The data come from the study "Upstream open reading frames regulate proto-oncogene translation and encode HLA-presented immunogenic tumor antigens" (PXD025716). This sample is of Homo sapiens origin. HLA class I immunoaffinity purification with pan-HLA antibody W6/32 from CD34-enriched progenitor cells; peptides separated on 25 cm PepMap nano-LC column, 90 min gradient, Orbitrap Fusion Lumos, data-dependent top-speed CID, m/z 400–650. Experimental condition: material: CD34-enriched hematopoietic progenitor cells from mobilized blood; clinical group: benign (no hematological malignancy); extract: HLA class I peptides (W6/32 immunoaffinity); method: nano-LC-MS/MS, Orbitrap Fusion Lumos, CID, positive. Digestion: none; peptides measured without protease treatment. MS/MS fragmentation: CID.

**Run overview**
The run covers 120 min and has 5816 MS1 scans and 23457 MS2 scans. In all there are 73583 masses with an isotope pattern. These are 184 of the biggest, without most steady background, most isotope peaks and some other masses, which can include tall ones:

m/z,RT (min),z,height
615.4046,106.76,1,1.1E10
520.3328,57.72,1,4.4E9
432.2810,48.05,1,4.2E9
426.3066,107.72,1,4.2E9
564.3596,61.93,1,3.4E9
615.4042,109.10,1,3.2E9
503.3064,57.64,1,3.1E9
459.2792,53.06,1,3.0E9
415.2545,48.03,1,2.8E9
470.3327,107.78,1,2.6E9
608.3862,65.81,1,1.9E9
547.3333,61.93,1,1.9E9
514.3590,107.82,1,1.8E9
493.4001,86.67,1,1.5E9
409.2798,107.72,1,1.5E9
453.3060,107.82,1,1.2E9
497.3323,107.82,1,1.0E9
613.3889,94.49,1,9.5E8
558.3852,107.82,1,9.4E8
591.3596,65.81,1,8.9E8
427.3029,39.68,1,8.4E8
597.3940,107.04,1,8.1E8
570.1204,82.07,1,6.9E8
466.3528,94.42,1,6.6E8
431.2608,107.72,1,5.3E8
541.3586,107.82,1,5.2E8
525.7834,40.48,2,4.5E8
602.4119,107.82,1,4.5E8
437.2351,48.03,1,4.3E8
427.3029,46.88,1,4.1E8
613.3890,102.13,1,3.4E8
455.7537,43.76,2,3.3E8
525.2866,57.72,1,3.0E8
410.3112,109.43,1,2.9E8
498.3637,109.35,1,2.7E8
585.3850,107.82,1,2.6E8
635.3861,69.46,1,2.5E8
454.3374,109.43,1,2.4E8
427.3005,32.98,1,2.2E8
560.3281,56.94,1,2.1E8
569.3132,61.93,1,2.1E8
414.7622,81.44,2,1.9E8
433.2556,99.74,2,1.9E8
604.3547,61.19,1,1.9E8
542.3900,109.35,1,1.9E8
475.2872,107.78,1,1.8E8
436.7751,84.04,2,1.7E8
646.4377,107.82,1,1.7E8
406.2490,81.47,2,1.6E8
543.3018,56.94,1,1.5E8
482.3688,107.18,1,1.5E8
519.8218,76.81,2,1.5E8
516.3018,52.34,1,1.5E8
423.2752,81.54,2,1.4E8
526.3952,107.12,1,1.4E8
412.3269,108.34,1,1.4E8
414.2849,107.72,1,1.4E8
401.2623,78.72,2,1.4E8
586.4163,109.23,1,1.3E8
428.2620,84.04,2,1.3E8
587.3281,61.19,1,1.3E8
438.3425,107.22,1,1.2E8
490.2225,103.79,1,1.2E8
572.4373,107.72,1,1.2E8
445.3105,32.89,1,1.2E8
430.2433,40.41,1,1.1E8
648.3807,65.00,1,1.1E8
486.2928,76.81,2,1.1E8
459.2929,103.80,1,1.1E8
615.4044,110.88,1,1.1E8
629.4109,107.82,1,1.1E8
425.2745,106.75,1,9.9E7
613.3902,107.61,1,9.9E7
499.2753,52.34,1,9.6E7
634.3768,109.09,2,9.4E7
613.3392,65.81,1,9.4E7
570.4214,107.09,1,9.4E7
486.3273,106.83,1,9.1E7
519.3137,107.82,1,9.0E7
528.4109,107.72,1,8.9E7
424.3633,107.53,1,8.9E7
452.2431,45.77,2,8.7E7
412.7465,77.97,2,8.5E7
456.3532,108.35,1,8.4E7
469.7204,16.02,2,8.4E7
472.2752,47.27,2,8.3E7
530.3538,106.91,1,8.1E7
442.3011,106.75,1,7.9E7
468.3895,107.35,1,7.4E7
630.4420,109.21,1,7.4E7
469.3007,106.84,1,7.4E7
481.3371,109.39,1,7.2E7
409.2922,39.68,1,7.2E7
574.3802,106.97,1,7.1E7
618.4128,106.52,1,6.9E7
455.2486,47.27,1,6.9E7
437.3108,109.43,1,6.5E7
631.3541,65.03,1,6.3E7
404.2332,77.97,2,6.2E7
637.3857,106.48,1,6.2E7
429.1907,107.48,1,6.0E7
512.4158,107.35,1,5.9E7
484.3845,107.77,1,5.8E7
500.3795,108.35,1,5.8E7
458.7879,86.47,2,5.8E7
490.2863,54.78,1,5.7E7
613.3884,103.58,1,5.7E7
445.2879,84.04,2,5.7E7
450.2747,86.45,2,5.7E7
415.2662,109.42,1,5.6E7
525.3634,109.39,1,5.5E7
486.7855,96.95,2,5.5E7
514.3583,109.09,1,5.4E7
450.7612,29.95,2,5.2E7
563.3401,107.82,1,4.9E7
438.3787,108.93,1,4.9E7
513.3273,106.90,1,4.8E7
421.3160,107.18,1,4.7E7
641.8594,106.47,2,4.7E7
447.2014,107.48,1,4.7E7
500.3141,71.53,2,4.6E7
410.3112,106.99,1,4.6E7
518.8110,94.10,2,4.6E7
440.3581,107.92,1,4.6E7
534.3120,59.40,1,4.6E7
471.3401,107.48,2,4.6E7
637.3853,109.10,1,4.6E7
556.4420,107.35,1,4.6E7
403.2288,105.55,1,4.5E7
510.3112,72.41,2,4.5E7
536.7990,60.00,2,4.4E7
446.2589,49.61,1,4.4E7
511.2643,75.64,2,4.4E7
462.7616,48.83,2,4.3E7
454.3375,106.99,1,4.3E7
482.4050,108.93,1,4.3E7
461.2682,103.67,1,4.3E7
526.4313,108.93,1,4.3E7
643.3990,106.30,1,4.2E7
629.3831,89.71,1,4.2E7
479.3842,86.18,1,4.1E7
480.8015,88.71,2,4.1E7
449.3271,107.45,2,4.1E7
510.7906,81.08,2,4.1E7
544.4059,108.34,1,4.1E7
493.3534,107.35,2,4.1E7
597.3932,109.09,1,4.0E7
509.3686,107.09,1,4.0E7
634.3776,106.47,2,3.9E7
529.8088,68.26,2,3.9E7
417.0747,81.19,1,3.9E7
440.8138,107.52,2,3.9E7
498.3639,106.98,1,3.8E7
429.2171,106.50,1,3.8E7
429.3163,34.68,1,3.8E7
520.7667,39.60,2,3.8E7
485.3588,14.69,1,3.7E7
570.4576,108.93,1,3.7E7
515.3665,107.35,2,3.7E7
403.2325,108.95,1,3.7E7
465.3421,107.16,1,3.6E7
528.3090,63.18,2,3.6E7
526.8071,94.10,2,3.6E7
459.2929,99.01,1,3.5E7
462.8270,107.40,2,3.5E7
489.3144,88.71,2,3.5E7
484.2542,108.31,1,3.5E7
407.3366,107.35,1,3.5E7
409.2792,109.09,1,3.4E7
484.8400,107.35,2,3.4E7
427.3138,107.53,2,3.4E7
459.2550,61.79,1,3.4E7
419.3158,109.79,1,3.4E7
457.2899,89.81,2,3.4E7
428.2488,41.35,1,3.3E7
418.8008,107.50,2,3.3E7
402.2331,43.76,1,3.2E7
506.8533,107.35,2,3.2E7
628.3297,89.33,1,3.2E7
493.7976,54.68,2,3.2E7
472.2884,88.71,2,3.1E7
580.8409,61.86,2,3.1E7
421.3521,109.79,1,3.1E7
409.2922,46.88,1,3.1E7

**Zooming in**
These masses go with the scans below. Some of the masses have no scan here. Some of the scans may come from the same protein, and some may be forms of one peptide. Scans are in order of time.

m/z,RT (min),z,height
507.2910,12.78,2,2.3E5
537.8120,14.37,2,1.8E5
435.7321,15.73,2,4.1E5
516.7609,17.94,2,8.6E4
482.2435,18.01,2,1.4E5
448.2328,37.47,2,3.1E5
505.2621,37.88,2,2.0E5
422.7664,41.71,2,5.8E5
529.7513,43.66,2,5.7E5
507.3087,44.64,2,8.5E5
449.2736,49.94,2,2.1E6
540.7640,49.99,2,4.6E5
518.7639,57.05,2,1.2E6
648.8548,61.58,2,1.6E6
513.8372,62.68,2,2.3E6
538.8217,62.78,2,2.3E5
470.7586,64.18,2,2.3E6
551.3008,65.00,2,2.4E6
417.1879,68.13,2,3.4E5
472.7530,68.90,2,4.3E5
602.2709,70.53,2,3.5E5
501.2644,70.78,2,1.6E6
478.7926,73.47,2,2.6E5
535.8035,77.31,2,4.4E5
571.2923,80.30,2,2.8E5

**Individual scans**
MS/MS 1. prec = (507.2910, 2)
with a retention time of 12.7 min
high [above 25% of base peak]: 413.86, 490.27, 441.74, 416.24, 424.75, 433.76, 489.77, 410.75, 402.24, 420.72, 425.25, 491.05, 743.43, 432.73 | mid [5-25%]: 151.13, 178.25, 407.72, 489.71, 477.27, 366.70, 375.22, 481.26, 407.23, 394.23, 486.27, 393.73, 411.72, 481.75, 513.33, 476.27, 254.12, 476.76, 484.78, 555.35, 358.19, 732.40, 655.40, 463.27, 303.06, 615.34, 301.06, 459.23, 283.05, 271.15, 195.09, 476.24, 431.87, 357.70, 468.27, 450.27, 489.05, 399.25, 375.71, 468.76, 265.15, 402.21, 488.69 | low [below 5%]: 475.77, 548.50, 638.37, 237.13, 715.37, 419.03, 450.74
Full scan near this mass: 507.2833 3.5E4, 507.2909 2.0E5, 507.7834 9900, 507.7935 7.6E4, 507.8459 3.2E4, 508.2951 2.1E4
Fragment ions:
m/z 265.15: y2
m/z 402.21: y3
m/z 459.23: y4
m/z 615.34: y5
m/z 743.43: y6
m/z 450.27: y7(2+)
m/z 271.15: b2
m/z 399.25: b3
m/z 555.35: b4
m/z 375.22: b6(2+)
m/z 424.75: b7(2+)
m/z 254.12: b2-NH3
m/z 732.40: b6-NH3
m/z 366.70: b6-NH3(2+)
m/z 416.24: b7-NH3(2+)
Peptide: NRKRGHVF (99%)
From: Elongation factor 2 (EEF2, P13639)

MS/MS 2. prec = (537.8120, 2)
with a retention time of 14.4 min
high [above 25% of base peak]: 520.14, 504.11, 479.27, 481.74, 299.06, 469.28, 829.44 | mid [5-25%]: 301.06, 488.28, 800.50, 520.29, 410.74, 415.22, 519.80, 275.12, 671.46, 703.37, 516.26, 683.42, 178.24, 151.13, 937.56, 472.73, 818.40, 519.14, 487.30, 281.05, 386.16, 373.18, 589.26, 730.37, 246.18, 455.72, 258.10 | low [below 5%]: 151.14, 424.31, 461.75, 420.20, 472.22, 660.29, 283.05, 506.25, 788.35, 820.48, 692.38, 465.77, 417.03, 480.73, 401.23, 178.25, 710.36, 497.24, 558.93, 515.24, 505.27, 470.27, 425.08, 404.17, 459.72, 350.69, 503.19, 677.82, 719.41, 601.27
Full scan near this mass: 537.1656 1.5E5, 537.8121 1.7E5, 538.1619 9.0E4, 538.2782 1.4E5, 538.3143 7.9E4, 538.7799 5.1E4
Fragment ions:
m/z 246.18: y2
m/z 671.46: y6
m/z 800.50: y7
m/z 937.56: y8
m/z 469.28: y8(2+)
m/z 275.12: b2
m/z 404.17: b3
m/z 730.37: b6
m/z 829.44: b7
m/z 415.22: b7(2+)
m/z 479.27: b8(2+)
m/z 386.16: b3-H2O
m/z 470.27: b8-H2O(2+)
Peptide: HHERGLVKV (99%)
From: Breakpoint cluster region protein (BCR, P11274)

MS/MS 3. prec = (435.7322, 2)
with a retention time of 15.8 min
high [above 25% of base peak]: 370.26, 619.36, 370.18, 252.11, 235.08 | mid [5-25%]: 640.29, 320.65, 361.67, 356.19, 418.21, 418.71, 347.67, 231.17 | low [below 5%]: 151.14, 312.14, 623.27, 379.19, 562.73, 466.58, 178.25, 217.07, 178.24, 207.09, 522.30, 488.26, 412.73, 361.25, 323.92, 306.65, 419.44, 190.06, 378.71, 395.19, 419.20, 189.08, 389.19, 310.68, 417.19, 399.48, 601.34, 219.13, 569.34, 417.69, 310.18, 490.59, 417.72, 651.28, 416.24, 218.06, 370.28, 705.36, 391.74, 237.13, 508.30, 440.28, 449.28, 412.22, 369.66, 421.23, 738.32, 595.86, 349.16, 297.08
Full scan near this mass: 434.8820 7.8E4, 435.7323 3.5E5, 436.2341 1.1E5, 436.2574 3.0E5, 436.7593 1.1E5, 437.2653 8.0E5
Fragment ions:
m/z 231.17: y2
m/z 522.30: y5
m/z 619.36: y6
m/z 310.18: y6(2+)
m/z 378.71: y7(2+)
m/z 252.11: b2
m/z 349.16: b3
m/z 640.29: b6
m/z 320.65: b6(2+)
m/z 370.18: b7(2+)
m/z 235.08: b2-NH3
m/z 623.27: b6-NH3
m/z 312.14: b6-NH3(2+)
m/z 361.67: b7-NH3(2+)
m/z 237.13: int HV
m/z 389.19: int HPPG
m/z 488.26: int PPGHV
Peptide: NHPPGHVL (98%)
From: HAUS augmin-like complex subunit 5 (HAUS5, O94927)

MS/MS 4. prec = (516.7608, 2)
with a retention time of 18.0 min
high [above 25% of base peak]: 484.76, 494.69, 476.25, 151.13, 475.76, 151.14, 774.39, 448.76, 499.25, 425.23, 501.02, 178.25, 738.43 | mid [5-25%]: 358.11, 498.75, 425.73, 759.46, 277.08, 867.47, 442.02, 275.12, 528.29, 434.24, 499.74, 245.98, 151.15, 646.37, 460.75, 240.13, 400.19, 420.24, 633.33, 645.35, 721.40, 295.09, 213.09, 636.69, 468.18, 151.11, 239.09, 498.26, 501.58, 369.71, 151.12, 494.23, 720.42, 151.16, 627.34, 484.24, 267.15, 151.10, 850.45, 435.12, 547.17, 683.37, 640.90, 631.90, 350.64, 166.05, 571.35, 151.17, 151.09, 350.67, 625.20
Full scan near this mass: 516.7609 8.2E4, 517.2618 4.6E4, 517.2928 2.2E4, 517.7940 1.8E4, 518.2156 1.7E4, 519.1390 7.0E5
Fragment ions:
m/z 166.05: y1
m/z 295.09: y2
m/z 633.33: y5
m/z 400.19: b3
m/z 528.29: b4
m/z 738.43: b6
m/z 369.71: b6(2+)
m/z 867.47: b7
m/z 434.24: b7(2+)
m/z 277.08: y2-H2O
m/z 267.15: b2-H2O
m/z 720.42: b6-H2O
m/z 721.40: b6-NH3
m/z 425.23: b7-H2O(2+)
m/z 425.73: b7-NH3(2+)
m/z 484.76: p-CH4SO(2+)
Peptide: QRDKPIEM[Oxidation] (99%)
From: Armadillo repeat-containing protein 8 (ARMC8, Q8IUR7)

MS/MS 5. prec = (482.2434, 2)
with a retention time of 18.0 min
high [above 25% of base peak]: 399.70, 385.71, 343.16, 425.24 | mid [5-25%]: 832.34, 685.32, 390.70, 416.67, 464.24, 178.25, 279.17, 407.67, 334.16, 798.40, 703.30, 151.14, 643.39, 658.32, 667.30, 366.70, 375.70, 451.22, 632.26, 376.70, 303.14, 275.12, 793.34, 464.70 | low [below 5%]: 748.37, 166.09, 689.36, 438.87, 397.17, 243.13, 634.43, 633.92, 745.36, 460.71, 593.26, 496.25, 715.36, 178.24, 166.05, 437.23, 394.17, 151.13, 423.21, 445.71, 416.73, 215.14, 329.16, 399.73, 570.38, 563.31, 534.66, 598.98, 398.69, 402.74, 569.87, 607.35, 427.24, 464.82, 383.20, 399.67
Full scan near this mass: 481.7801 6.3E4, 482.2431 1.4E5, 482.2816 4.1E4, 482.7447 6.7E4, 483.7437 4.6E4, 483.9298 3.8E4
Fragment ions:
m/z 166.09: y1
m/z 279.17: y2
m/z 689.36: y6
m/z 275.12: b2
m/z 685.32: b6
m/z 343.16: b6(2+)
m/z 798.40: b7
m/z 399.70: b7(2+)
m/z 394.17: b3-H2O
m/z 667.30: b6-H2O
m/z 334.16: b6-H2O(2+)
m/z 390.70: b7-H2O(2+)
Peptide: HHHSSVIF (85%)
From: CD109 antigen (CD109, Q6YHK3)

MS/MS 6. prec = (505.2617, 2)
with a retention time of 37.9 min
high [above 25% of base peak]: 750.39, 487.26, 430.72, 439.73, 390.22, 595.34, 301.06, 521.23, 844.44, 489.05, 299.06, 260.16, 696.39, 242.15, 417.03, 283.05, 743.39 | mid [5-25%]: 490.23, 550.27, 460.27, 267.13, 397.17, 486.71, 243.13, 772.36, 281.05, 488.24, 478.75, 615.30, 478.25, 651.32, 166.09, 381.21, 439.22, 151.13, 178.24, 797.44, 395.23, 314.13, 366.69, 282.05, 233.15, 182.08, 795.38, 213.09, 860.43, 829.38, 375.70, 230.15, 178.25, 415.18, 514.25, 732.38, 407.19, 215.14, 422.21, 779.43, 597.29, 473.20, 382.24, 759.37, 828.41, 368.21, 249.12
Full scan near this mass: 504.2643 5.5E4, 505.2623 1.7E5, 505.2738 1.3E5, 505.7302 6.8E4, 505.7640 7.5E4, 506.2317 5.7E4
Fragment ions:
m/z 166.09: y1
m/z 267.13: y2
m/z 395.23: y3
m/z 595.34: y5
m/z 696.39: y6
m/z 797.44: y7
m/z 213.09: b2
m/z 314.13: b3
m/z 415.18: b4
m/z 514.25: b5
m/z 615.30: b6
m/z 743.39: b7
m/z 844.44: b8
m/z 249.12: y2-H2O
m/z 779.43: y7-H2O
m/z 390.22: y7-H2O(2+)
m/z 397.17: b4-H2O
m/z 597.29: b6-H2O
Peptide: DPTTVTKTF (99%)
From: Pericentriolar material 1 protein (PCM1, Q15154)
Probable co-eluting peptide: GHNLQTVQL [z=2] - y2 260.16, b4 422.21, y4 460.27, b5 550.27, b6 651.32, b7 750.39

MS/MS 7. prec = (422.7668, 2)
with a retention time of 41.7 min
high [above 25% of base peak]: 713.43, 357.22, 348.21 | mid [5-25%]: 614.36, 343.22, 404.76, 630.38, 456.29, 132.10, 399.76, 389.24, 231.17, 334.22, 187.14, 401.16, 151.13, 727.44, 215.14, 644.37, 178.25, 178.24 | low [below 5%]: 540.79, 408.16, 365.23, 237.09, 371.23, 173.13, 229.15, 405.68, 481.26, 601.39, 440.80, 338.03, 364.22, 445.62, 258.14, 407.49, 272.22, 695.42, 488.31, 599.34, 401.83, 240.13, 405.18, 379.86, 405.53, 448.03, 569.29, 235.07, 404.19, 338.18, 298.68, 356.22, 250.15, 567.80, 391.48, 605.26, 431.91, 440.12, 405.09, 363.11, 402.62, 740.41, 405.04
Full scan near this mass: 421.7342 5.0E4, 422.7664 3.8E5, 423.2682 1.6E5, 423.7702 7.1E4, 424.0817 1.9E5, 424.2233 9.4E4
Fragment ions:
m/z 132.10: y1
m/z 231.17: y2
m/z 389.24: y4
m/z 488.31: y5
m/z 601.39: y6
m/z 456.29: b4
m/z 614.36: b6
m/z 713.43: b7
m/z 371.23: y4-H2O
m/z 298.68: b6-H2O(2+)
m/z 695.42: b7-H2O
m/z 348.21: b7-H2O(2+)
m/z 240.13: int VGT-H2O
m/z 258.14: int VGT
Peptide: SRLVGTVL (99%)
From: E3 ubiquitin-protein ligase UBR4 (UBR4, Q5T4S7)

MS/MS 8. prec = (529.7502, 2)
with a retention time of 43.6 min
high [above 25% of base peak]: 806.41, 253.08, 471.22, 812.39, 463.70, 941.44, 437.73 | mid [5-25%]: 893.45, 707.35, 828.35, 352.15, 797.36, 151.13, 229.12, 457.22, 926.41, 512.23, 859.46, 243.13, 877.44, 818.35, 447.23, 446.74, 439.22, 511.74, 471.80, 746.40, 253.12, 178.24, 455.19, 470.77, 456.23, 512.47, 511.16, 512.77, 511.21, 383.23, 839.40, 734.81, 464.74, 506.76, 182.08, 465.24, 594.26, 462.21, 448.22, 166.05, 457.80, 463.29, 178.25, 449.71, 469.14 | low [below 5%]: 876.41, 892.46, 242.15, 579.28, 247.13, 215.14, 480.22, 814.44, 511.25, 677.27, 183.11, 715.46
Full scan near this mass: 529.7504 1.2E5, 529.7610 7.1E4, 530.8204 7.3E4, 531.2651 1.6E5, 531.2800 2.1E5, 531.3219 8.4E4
Fragment ions:
m/z 166.05: y1
m/z 253.08: y2
m/z 352.15: y3
m/z 465.24: y4
m/z 579.28: y5
m/z 480.22: b4
m/z 594.26: b5
m/z 707.35: b6
m/z 806.41: b7
m/z 893.45: b8
Peptide: DHNINLVSM[Oxidation] (98%)
From: Rho GTPase-activating protein 5 (ARHGAP5, Q13017)

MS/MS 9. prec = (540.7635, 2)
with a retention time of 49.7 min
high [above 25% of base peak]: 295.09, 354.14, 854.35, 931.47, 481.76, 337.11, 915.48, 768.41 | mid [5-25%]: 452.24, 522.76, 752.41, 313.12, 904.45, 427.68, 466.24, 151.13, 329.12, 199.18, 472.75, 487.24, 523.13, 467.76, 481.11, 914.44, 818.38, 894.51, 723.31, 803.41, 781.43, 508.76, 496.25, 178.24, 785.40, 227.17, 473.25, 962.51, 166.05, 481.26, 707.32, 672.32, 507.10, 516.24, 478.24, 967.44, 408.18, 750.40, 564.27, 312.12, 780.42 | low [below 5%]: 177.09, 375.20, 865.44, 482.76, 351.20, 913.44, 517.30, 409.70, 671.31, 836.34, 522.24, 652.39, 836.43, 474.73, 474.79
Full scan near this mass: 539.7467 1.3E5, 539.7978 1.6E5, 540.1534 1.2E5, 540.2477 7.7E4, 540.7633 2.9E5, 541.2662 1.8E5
Fragment ions:
m/z 313.12: y2
m/z 707.32: y6
m/z 854.35: y7
m/z 427.68: y7(2+)
m/z 967.44: y8
m/z 227.17: b2
m/z 768.41: b7
m/z 931.47: b8
m/z 466.24: b8(2+)
m/z 836.34: y7-H2O
m/z 750.40: b7-H2O
m/z 199.18: a2
m/z 508.76: p-CH4SO(2+)
Peptide: ILM[Oxidation]GHSLYM (98%)
From: Protein TALPID3 (KIAA0586, Q9BVV6)

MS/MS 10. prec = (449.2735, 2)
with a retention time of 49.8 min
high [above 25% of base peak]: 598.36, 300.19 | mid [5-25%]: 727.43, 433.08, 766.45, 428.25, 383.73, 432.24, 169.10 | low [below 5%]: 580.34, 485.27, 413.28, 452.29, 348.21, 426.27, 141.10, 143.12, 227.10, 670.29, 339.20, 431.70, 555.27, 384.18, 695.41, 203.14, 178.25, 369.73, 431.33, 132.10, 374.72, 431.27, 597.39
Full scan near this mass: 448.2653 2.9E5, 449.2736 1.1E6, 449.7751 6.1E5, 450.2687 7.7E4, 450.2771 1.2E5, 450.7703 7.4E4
Fragment ions:
m/z 132.10: y1
m/z 203.14: y2
m/z 300.19: y3
m/z 413.28: y4
m/z 727.43: y7
m/z 428.25: b4
m/z 485.27: b5
m/z 598.36: b6
m/z 695.41: b7
m/z 348.21: b7(2+)
m/z 766.45: b8
m/z 383.73: b8(2+)
m/z 580.34: b6-H2O
m/z 339.20: b7-H2O(2+)
m/z 374.72: b8-H2O(2+)
m/z 143.12: a2
m/z 141.10: int PA-CO
m/z 169.10: int PA
Peptide: GLKEGIPAL (99%)
From: Elongation factor 2 (EEF2, P13639)

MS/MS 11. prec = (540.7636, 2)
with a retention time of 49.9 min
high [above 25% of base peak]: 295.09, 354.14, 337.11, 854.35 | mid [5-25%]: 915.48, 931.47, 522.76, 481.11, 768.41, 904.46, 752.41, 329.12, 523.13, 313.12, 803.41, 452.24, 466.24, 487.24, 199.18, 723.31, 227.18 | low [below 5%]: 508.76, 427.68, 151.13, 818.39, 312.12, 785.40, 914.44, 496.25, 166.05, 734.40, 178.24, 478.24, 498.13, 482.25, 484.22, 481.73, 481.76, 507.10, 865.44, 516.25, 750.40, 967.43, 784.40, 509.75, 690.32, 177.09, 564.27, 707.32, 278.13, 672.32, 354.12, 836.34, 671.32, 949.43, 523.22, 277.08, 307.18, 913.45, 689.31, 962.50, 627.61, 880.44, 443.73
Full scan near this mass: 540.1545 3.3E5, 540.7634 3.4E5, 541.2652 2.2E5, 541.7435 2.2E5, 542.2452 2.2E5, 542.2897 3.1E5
The same precursor as scan 9 and at about the same time. Shared peaks include that scan's b7, b8, b8(2+), y2, y6, y7, y7(2+) and y8.
Fragment ions:
m/z 313.12: y2
m/z 707.32: y6
m/z 854.35: y7
m/z 427.68: y7(2+)
m/z 967.43: y8
m/z 484.22: y8(2+)
m/z 227.18: b2
m/z 768.41: b7
m/z 931.47: b8
m/z 466.24: b8(2+)
m/z 836.34: y7-H2O
m/z 949.43: y8-H2O
m/z 750.40: b7-H2O
m/z 913.45: b8-H2O
m/z 199.18: a2
m/z 508.76: p-CH4SO(2+)
Peptide: ILM[Oxidation]GHSLYM (98%)
From: Protein TALPID3 (KIAA0586, Q9BVV6)

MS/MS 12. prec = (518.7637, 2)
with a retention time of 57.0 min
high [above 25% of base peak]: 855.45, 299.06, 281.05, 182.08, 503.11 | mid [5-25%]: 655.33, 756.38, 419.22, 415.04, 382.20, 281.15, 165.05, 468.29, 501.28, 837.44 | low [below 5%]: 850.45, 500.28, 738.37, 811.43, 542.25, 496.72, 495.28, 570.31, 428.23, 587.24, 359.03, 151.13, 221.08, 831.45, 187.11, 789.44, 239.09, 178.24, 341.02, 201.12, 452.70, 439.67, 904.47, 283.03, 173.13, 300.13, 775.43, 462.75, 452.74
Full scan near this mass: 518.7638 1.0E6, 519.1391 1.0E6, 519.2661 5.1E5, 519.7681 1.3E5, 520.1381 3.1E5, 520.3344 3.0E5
Fragment ions:
m/z 182.08: y1
m/z 281.15: y2
m/z 382.20: y3
m/z 495.28: y4
m/z 542.25: b5
m/z 655.33: b6
m/z 756.38: b7
m/z 855.45: b8
m/z 738.37: b7-H2O
m/z 837.44: b8-H2O
m/z 173.13: int TV-CO
m/z 201.12: int TV
Peptide: VPTDEITVY (99%)
From: Isoleucine--tRNA ligase, cytoplasmic (IARS1, P41252)

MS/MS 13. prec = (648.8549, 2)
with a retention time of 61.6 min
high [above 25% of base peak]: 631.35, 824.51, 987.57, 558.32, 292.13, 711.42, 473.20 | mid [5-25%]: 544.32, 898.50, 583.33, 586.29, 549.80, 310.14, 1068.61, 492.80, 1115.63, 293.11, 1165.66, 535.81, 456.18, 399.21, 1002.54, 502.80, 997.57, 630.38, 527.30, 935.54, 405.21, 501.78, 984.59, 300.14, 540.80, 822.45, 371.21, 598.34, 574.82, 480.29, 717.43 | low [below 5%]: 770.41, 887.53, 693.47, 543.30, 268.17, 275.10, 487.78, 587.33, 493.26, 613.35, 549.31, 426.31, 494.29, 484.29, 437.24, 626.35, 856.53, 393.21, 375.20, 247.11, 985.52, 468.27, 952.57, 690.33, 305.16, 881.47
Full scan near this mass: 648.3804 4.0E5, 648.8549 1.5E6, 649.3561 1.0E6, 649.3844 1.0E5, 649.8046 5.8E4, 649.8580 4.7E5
Fragment ions:
m/z 310.14: y2
m/z 473.20: y3
m/z 586.29: y4
m/z 770.41: y6
m/z 898.50: y7
m/z 997.57: y8
m/z 1068.61: y9
m/z 1165.66: y10
m/z 583.33: y10(2+)
m/z 300.14: b3
m/z 399.21: b4
m/z 527.30: b5
m/z 598.34: b6
m/z 711.42: b7
m/z 824.51: b8
m/z 987.57: b9
m/z 494.29: b9(2+)
m/z 1115.63: b10
m/z 558.32: b10(2+)
m/z 292.13: y2-H2O
m/z 293.11: y2-NH3
m/z 456.18: y3-NH3
m/z 881.47: y7-NH3
m/z 574.82: y10-NH3(2+)
m/z 549.31: b10-H2O(2+)
m/z 549.80: b10-NH3(2+)
m/z 371.21: a4
m/z 268.17: int PAV
m/z 405.21: int IYQ
m/z 426.31: int KAII
Peptide: MPAVKAIIYQY (99%)
From: Squalene synthase (FDFT1, P37268)

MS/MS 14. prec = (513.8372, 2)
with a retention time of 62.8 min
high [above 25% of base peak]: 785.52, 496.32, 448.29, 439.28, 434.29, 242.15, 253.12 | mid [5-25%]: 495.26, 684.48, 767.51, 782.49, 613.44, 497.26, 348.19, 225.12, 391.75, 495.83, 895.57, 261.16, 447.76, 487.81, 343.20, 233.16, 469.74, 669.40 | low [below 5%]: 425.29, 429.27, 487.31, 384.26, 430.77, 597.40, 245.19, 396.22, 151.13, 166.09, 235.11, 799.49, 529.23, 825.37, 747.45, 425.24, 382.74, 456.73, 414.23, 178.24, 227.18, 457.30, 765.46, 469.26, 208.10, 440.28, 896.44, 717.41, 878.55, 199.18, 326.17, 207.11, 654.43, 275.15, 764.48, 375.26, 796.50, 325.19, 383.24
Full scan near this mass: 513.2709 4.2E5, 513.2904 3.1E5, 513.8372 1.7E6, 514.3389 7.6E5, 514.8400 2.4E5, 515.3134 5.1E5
Fragment ions:
m/z 245.19: y2
m/z 613.44: y5
m/z 684.48: y6
m/z 785.52: y7
m/z 457.30: y8(2+)
m/z 242.15: b2
m/z 343.20: b3
m/z 414.23: b4
m/z 669.40: b6
m/z 782.49: b7
m/z 391.75: b7(2+)
m/z 895.57: b8
m/z 448.29: b8(2+)
m/z 227.18: y2-H2O
m/z 767.51: y7-H2O
m/z 384.26: y7-H2O(2+)
m/z 225.12: b2-NH3
m/z 325.19: b3-H2O
m/z 326.17: b3-NH3
m/z 396.22: b4-H2O
m/z 764.48: b7-H2O
m/z 765.46: b7-NH3
m/z 382.74: b7-H2O(2+)
m/z 383.24: b7-NH3(2+)
m/z 878.55: b8-NH3
m/z 439.28: b8-H2O(2+)
Peptide: IQTAVRLLL (99%)
From: Histone H2B type 1-D (H2BC5, P58876) (or a close relative)

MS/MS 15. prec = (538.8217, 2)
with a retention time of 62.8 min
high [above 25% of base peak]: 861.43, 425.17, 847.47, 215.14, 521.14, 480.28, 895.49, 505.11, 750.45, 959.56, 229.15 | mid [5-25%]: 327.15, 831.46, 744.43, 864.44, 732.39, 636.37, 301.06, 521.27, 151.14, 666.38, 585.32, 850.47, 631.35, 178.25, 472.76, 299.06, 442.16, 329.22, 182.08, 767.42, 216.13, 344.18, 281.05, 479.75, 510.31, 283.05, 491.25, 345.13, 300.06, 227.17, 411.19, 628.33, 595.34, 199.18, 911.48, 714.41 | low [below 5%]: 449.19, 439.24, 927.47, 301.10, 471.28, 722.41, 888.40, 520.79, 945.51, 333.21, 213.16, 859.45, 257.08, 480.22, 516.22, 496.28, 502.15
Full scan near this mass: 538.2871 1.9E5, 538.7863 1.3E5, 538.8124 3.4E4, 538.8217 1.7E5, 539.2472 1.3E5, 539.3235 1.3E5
Fragment ions:
m/z 333.21: y3
m/z 722.41: y6
m/z 850.47: y7
m/z 227.17: b2
m/z 631.35: b5
m/z 744.43: b6
m/z 831.46: b7
m/z 959.56: b8
m/z 480.28: b8(2+)
m/z 229.15: y2-NH3
m/z 215.14: y4-NH3(2+)
m/z 471.28: b8-H2O(2+)
m/z 199.18: a2
m/z 329.22: int LSK
Peptide: IIQEFLSKV (98%)
From: DNA mismatch repair protein Msh2 (MSH2, P43246)
Probable co-eluting peptide: KLDDIFEPV [z=2] - y3 344.18, y4 491.25, b5 585.32, b6 732.39, b7 861.43

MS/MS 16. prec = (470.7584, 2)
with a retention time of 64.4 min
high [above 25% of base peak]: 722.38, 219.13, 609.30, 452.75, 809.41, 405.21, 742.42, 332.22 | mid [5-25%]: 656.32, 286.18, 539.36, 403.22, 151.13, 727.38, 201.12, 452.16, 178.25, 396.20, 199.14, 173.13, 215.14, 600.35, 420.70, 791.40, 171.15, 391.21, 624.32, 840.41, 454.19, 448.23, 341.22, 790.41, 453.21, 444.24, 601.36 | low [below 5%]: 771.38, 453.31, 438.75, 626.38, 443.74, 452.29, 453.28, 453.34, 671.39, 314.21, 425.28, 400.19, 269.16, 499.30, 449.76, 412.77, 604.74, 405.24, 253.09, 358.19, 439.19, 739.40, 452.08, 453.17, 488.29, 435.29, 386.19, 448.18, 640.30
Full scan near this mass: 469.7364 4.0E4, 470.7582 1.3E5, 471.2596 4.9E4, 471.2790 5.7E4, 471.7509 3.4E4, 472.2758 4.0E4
Fragment ions:
m/z 219.13: y2
m/z 332.22: y3
m/z 253.09: b2
m/z 439.19: b4
m/z 609.30: b6
m/z 722.38: b7
m/z 809.41: b8
m/z 405.21: b8(2+)
m/z 201.12: y2-H2O
m/z 314.21: y3-H2O
m/z 791.40: b8-H2O
m/z 396.20: b8-H2O(2+)
Peptide: DHSVGLLSL (99%)
From: WD repeat-containing protein 7 (WDR7, Q9Y4E6)

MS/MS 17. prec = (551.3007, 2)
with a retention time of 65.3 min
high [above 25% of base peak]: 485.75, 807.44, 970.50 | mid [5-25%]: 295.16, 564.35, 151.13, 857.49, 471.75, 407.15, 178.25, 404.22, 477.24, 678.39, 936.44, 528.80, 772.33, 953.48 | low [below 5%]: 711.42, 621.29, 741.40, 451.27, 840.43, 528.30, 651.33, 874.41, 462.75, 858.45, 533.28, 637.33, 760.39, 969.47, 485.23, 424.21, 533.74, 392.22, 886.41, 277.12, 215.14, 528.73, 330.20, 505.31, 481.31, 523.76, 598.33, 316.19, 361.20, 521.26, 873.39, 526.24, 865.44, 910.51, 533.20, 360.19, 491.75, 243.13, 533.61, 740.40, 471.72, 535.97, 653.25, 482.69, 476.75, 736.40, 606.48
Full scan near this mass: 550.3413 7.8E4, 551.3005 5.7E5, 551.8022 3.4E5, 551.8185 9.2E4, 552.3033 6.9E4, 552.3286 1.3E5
Fragment ions:
m/z 295.16: y2
m/z 424.21: y3
m/z 651.33: y5
m/z 451.27: b4
m/z 564.35: b5
m/z 678.39: b6
m/z 807.44: b7
m/z 404.22: b7(2+)
m/z 970.50: b8
m/z 485.75: b8(2+)
m/z 953.48: b8-NH3
m/z 476.75: b8-H2O(2+)
m/z 477.24: b8-NH3(2+)
m/z 407.15: int NEY
Peptide: HLSIINEYL (85%)
From: Ras GTPase-activating-like protein IQGAP1 (IQGAP1, P46940)
Probable co-eluting peptide: QRDVVIM[Oxidation]LL [z=2] - y3 392.22, y4 505.31, b5 598.33, b6 711.42, b7 858.45

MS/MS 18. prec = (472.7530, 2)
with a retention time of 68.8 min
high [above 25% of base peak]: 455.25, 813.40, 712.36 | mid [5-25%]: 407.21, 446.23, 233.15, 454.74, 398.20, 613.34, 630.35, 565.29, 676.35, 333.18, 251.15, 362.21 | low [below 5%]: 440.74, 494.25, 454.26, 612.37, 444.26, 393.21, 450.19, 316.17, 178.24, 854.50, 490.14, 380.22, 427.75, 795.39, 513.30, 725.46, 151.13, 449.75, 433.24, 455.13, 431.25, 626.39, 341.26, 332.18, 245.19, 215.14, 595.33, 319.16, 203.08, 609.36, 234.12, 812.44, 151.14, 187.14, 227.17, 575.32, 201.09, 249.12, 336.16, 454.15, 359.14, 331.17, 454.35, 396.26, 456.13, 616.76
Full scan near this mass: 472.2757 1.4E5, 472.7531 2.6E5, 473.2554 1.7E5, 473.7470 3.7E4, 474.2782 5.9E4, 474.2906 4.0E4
Fragment ions:
m/z 233.15: y2
m/z 380.22: y3
m/z 251.15: b2
m/z 494.25: b4
m/z 565.29: b5
m/z 712.36: b6
m/z 813.40: b7
m/z 407.21: b7(2+)
m/z 215.14: y2-H2O
m/z 362.21: y3-H2O
m/z 433.24: y4-H2O
m/z 676.35: y6-H2O
m/z 795.39: b7-H2O
m/z 398.20: b7-H2O(2+)
Peptide: LHGWAFTL (99%)
From: Elongation factor 2 (EEF2, P13639)
Probable co-eluting peptide: ALISQVLEA [z=2] - y3 332.18, y4 431.25, b5 513.30, b6 612.37, b7 725.46, b8 854.50

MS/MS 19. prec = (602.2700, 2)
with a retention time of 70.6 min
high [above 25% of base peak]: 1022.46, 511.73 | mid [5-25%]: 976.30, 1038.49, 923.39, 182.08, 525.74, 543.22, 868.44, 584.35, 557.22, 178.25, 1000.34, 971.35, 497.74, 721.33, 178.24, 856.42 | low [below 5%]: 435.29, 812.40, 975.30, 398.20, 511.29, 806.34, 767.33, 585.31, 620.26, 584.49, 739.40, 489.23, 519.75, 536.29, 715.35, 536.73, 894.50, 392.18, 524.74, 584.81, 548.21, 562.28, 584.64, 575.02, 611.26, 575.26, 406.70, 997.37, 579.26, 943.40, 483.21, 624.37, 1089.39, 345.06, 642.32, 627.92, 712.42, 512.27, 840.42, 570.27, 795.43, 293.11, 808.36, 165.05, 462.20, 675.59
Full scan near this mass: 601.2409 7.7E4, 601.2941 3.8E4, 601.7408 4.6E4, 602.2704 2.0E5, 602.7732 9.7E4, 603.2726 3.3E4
Fragment ions:
m/z 182.08: y1
m/z 483.21: y4
m/z 611.26: y5
m/z 721.33: b6
m/z 808.36: b7
m/z 923.39: b8
m/z 1022.46: b9
m/z 575.26: b5-H2O
Peptide: NPFSFQSDVY (99%)
From: RAF proto-oncogene serine/threonine-protein kinase (RAF1, P04049)
Probable co-eluting peptide: YPYPPPPPEF [z=2] - y3 392.18, y4 489.23, b6 715.35, b7 812.40, b9 1038.49

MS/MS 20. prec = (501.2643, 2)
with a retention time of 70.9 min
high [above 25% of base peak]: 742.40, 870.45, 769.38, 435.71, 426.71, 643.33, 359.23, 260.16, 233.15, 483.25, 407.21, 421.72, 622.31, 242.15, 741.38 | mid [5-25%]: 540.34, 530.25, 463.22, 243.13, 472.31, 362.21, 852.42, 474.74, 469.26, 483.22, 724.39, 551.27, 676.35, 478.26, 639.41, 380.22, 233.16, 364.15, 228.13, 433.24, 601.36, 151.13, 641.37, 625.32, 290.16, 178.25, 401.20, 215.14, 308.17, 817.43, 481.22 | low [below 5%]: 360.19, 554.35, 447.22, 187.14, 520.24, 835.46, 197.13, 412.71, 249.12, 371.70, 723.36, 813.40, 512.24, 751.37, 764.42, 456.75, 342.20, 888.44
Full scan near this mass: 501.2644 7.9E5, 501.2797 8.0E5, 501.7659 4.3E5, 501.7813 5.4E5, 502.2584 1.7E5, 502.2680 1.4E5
Compared with scan 18, the neutral mass is about 57.02 Da heavier. The peaks in common include scan 18's y2 and y3. Moved by the same mass, divided by the ion's charge: that scan's b2 to 308.17 (b3 here), b4 to 551.27 (b5 here), b5 to 622.31 (b6 here), b6 to 769.38 (b7 here), b7(2+) to 435.71 (b8(2+) here).
Fragment ions:
m/z 233.15: y2
m/z 380.22: y3
m/z 308.17: b3
m/z 551.27: b5
m/z 622.31: b6
m/z 769.38: b7
m/z 435.71: b8(2+)
m/z 215.14: y2-H2O
m/z 362.21: y3-H2O
m/z 433.24: y4-H2O
m/z 676.35: y6-H2O
m/z 813.40: y7-H2O
m/z 407.21: y7-H2O(2+)
m/z 290.16: b3-H2O
m/z 751.37: b7-H2O
m/z 852.42: b8-H2O
m/z 426.71: b8-H2O(2+)
Peptide: GLHGWAFTL (99%)
From: Elongation factor 2 (EEF2, P13639)
Probable co-eluting peptide: ALSEELVQL [z=2] - y2 260.16, y3 359.23, b4 401.20, y4 472.31, b5 530.25, y5 601.36, b6 643.33, b7 742.40, y7 817.43

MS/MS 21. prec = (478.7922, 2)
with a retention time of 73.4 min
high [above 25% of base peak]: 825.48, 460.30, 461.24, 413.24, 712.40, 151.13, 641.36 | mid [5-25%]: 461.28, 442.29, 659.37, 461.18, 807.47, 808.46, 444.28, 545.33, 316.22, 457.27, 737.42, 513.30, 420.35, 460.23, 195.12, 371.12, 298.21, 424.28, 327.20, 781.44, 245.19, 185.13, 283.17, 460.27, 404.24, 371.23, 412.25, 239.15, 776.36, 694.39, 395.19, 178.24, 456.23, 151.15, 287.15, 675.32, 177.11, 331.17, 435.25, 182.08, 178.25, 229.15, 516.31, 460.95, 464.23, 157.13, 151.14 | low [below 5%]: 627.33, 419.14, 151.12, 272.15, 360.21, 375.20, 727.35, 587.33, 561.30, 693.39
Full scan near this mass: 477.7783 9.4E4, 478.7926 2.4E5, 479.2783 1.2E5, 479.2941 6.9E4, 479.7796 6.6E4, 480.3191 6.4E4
Fragment ions:
m/z 245.19: y2
m/z 316.22: y3
m/z 444.28: y4
m/z 545.33: y5
m/z 659.37: y6
m/z 185.13: b2
m/z 298.21: b3
m/z 412.25: b4
m/z 513.30: b5
m/z 641.36: b6
m/z 712.40: b7
m/z 825.48: b8
m/z 694.39: b7-H2O
m/z 807.47: b8-H2O
m/z 808.46: b8-NH3
m/z 157.13: a2
Peptide: ALINTQALL (99%)
From: Breast cancer type 2 susceptibility protein (BRCA2, P51587)

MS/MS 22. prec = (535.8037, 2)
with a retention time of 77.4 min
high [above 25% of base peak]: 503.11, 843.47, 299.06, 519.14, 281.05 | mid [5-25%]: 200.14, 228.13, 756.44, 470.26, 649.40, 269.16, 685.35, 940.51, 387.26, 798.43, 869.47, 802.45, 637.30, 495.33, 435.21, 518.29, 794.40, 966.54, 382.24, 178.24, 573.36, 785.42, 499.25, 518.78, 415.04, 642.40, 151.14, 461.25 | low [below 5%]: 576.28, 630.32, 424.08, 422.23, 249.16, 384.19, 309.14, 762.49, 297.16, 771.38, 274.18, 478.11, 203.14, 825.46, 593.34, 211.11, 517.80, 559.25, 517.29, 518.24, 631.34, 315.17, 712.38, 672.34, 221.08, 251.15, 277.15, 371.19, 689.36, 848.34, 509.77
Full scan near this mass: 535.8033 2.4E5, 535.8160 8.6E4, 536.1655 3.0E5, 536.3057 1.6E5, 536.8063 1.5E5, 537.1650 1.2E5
Fragment ions:
m/z 269.16: y2
m/z 382.24: y3
m/z 495.33: y4
m/z 642.40: y5
m/z 756.44: y6
m/z 843.47: y7
m/z 228.13: b2
m/z 315.17: b3
m/z 576.28: b5
m/z 689.36: b6
m/z 802.45: b7
m/z 470.26: b8(2+)
m/z 251.15: y2-H2O
m/z 825.46: y7-H2O
m/z 211.11: b2-NH3
m/z 297.16: b3-H2O
m/z 559.25: b5-NH3
m/z 672.34: b6-NH3
m/z 785.42: b7-NH3
m/z 461.25: b8-H2O(2+)
m/z 200.14: a2
Peptide: NLSNFLIHL (99%)
From: Protein YIPF1 (YIPF1, Q9Y548)
Probable co-eluting peptide: GLAEQSVLAAL [z=2] - y2 203.14, y3 274.18, b4 371.19, y4 387.26, b5 499.25, y6 573.36, b7 685.35, b8 798.43, b9 869.47, b10 940.51

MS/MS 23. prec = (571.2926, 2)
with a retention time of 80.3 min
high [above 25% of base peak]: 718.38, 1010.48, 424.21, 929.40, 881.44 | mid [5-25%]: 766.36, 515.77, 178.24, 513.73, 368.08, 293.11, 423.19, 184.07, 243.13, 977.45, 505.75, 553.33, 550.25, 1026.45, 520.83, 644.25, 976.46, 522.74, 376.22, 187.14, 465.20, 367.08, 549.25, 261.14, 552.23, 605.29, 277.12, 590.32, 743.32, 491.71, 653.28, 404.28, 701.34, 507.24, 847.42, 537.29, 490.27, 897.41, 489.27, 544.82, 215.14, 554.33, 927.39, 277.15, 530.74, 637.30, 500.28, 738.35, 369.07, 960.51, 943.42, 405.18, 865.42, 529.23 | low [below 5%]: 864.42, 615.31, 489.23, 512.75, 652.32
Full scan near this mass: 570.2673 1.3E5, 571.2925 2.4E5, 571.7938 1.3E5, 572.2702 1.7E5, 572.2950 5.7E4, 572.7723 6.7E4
Fragment ions:
m/z 261.14: y2
m/z 424.21: y3
m/z 537.29: y4
m/z 652.32: y5
m/z 766.36: y6
m/z 865.42: y7
m/z 277.15: b2
m/z 376.22: b3
m/z 490.27: b4
m/z 605.29: b5
m/z 718.38: b6
m/z 881.44: b7
m/z 1010.48: b8
m/z 243.13: y2-H2O
m/z 847.42: y7-H2O
m/z 960.51: y8-H2O
m/z 864.42: b7-NH3
m/z 293.11: int YE
Peptide: YLVNDIYEL (99%)
From: N-alpha-acetyltransferase 25, NatB auxiliary subunit (NAA25, Q14CX7)
Probable co-eluting peptide: FLDLTEQEF [z=2] - y3 423.19, b4 489.27, y4 552.23, b5 590.32, y5 653.28, b8 976.46

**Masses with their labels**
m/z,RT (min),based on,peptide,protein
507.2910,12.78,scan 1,NRKRGHVF,EEF2
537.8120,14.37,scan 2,HHERGLVKV,BCR
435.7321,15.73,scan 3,NHPPGHVL,HAUS5
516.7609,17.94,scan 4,QRDKPIEM[Oxidation],ARMC8
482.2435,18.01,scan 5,HHHSSVIF,CD109
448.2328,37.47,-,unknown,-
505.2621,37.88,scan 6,DPTTVTKTF,PCM1
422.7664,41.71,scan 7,SRLVGTVL,UBR4
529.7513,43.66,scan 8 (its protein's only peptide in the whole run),DHNINLVSM[Oxidation],ARHGAP5 (rests on one peptide)
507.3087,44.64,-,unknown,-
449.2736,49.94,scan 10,GLKEGIPAL,EEF2
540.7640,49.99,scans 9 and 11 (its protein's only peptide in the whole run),ILM[Oxidation]GHSLYM,KIAA0586 (rests on one peptide)
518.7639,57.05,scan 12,VPTDEITVY,IARS1
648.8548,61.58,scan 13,MPAVKAIIYQY,FDFT1
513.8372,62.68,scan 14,IQTAVRLLL,H2BC5 (or a close relative)
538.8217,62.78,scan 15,IIQEFLSKV,MSH2
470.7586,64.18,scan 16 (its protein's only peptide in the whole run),DHSVGLLSL,WDR7 (rests on one peptide)
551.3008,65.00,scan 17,HLSIINEYL,IQGAP1
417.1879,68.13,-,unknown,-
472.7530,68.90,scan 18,LHGWAFTL,EEF2
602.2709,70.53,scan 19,NPFSFQSDVY,RAF1
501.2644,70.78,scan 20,GLHGWAFTL,EEF2
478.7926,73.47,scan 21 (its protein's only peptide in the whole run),ALINTQALL,BRCA2 (rests on one peptide)
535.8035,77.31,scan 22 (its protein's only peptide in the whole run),NLSNFLIHL,YIPF1 (rests on one peptide)
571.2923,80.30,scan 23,YLVNDIYEL,NAA25

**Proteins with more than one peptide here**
- Scans 1, 10, 18 and 20: 4 peptides of Elongation factor 2 (EEF2, P13639). These scans cover residues 217-225, 764-771 and 843-851 of its 858 residues.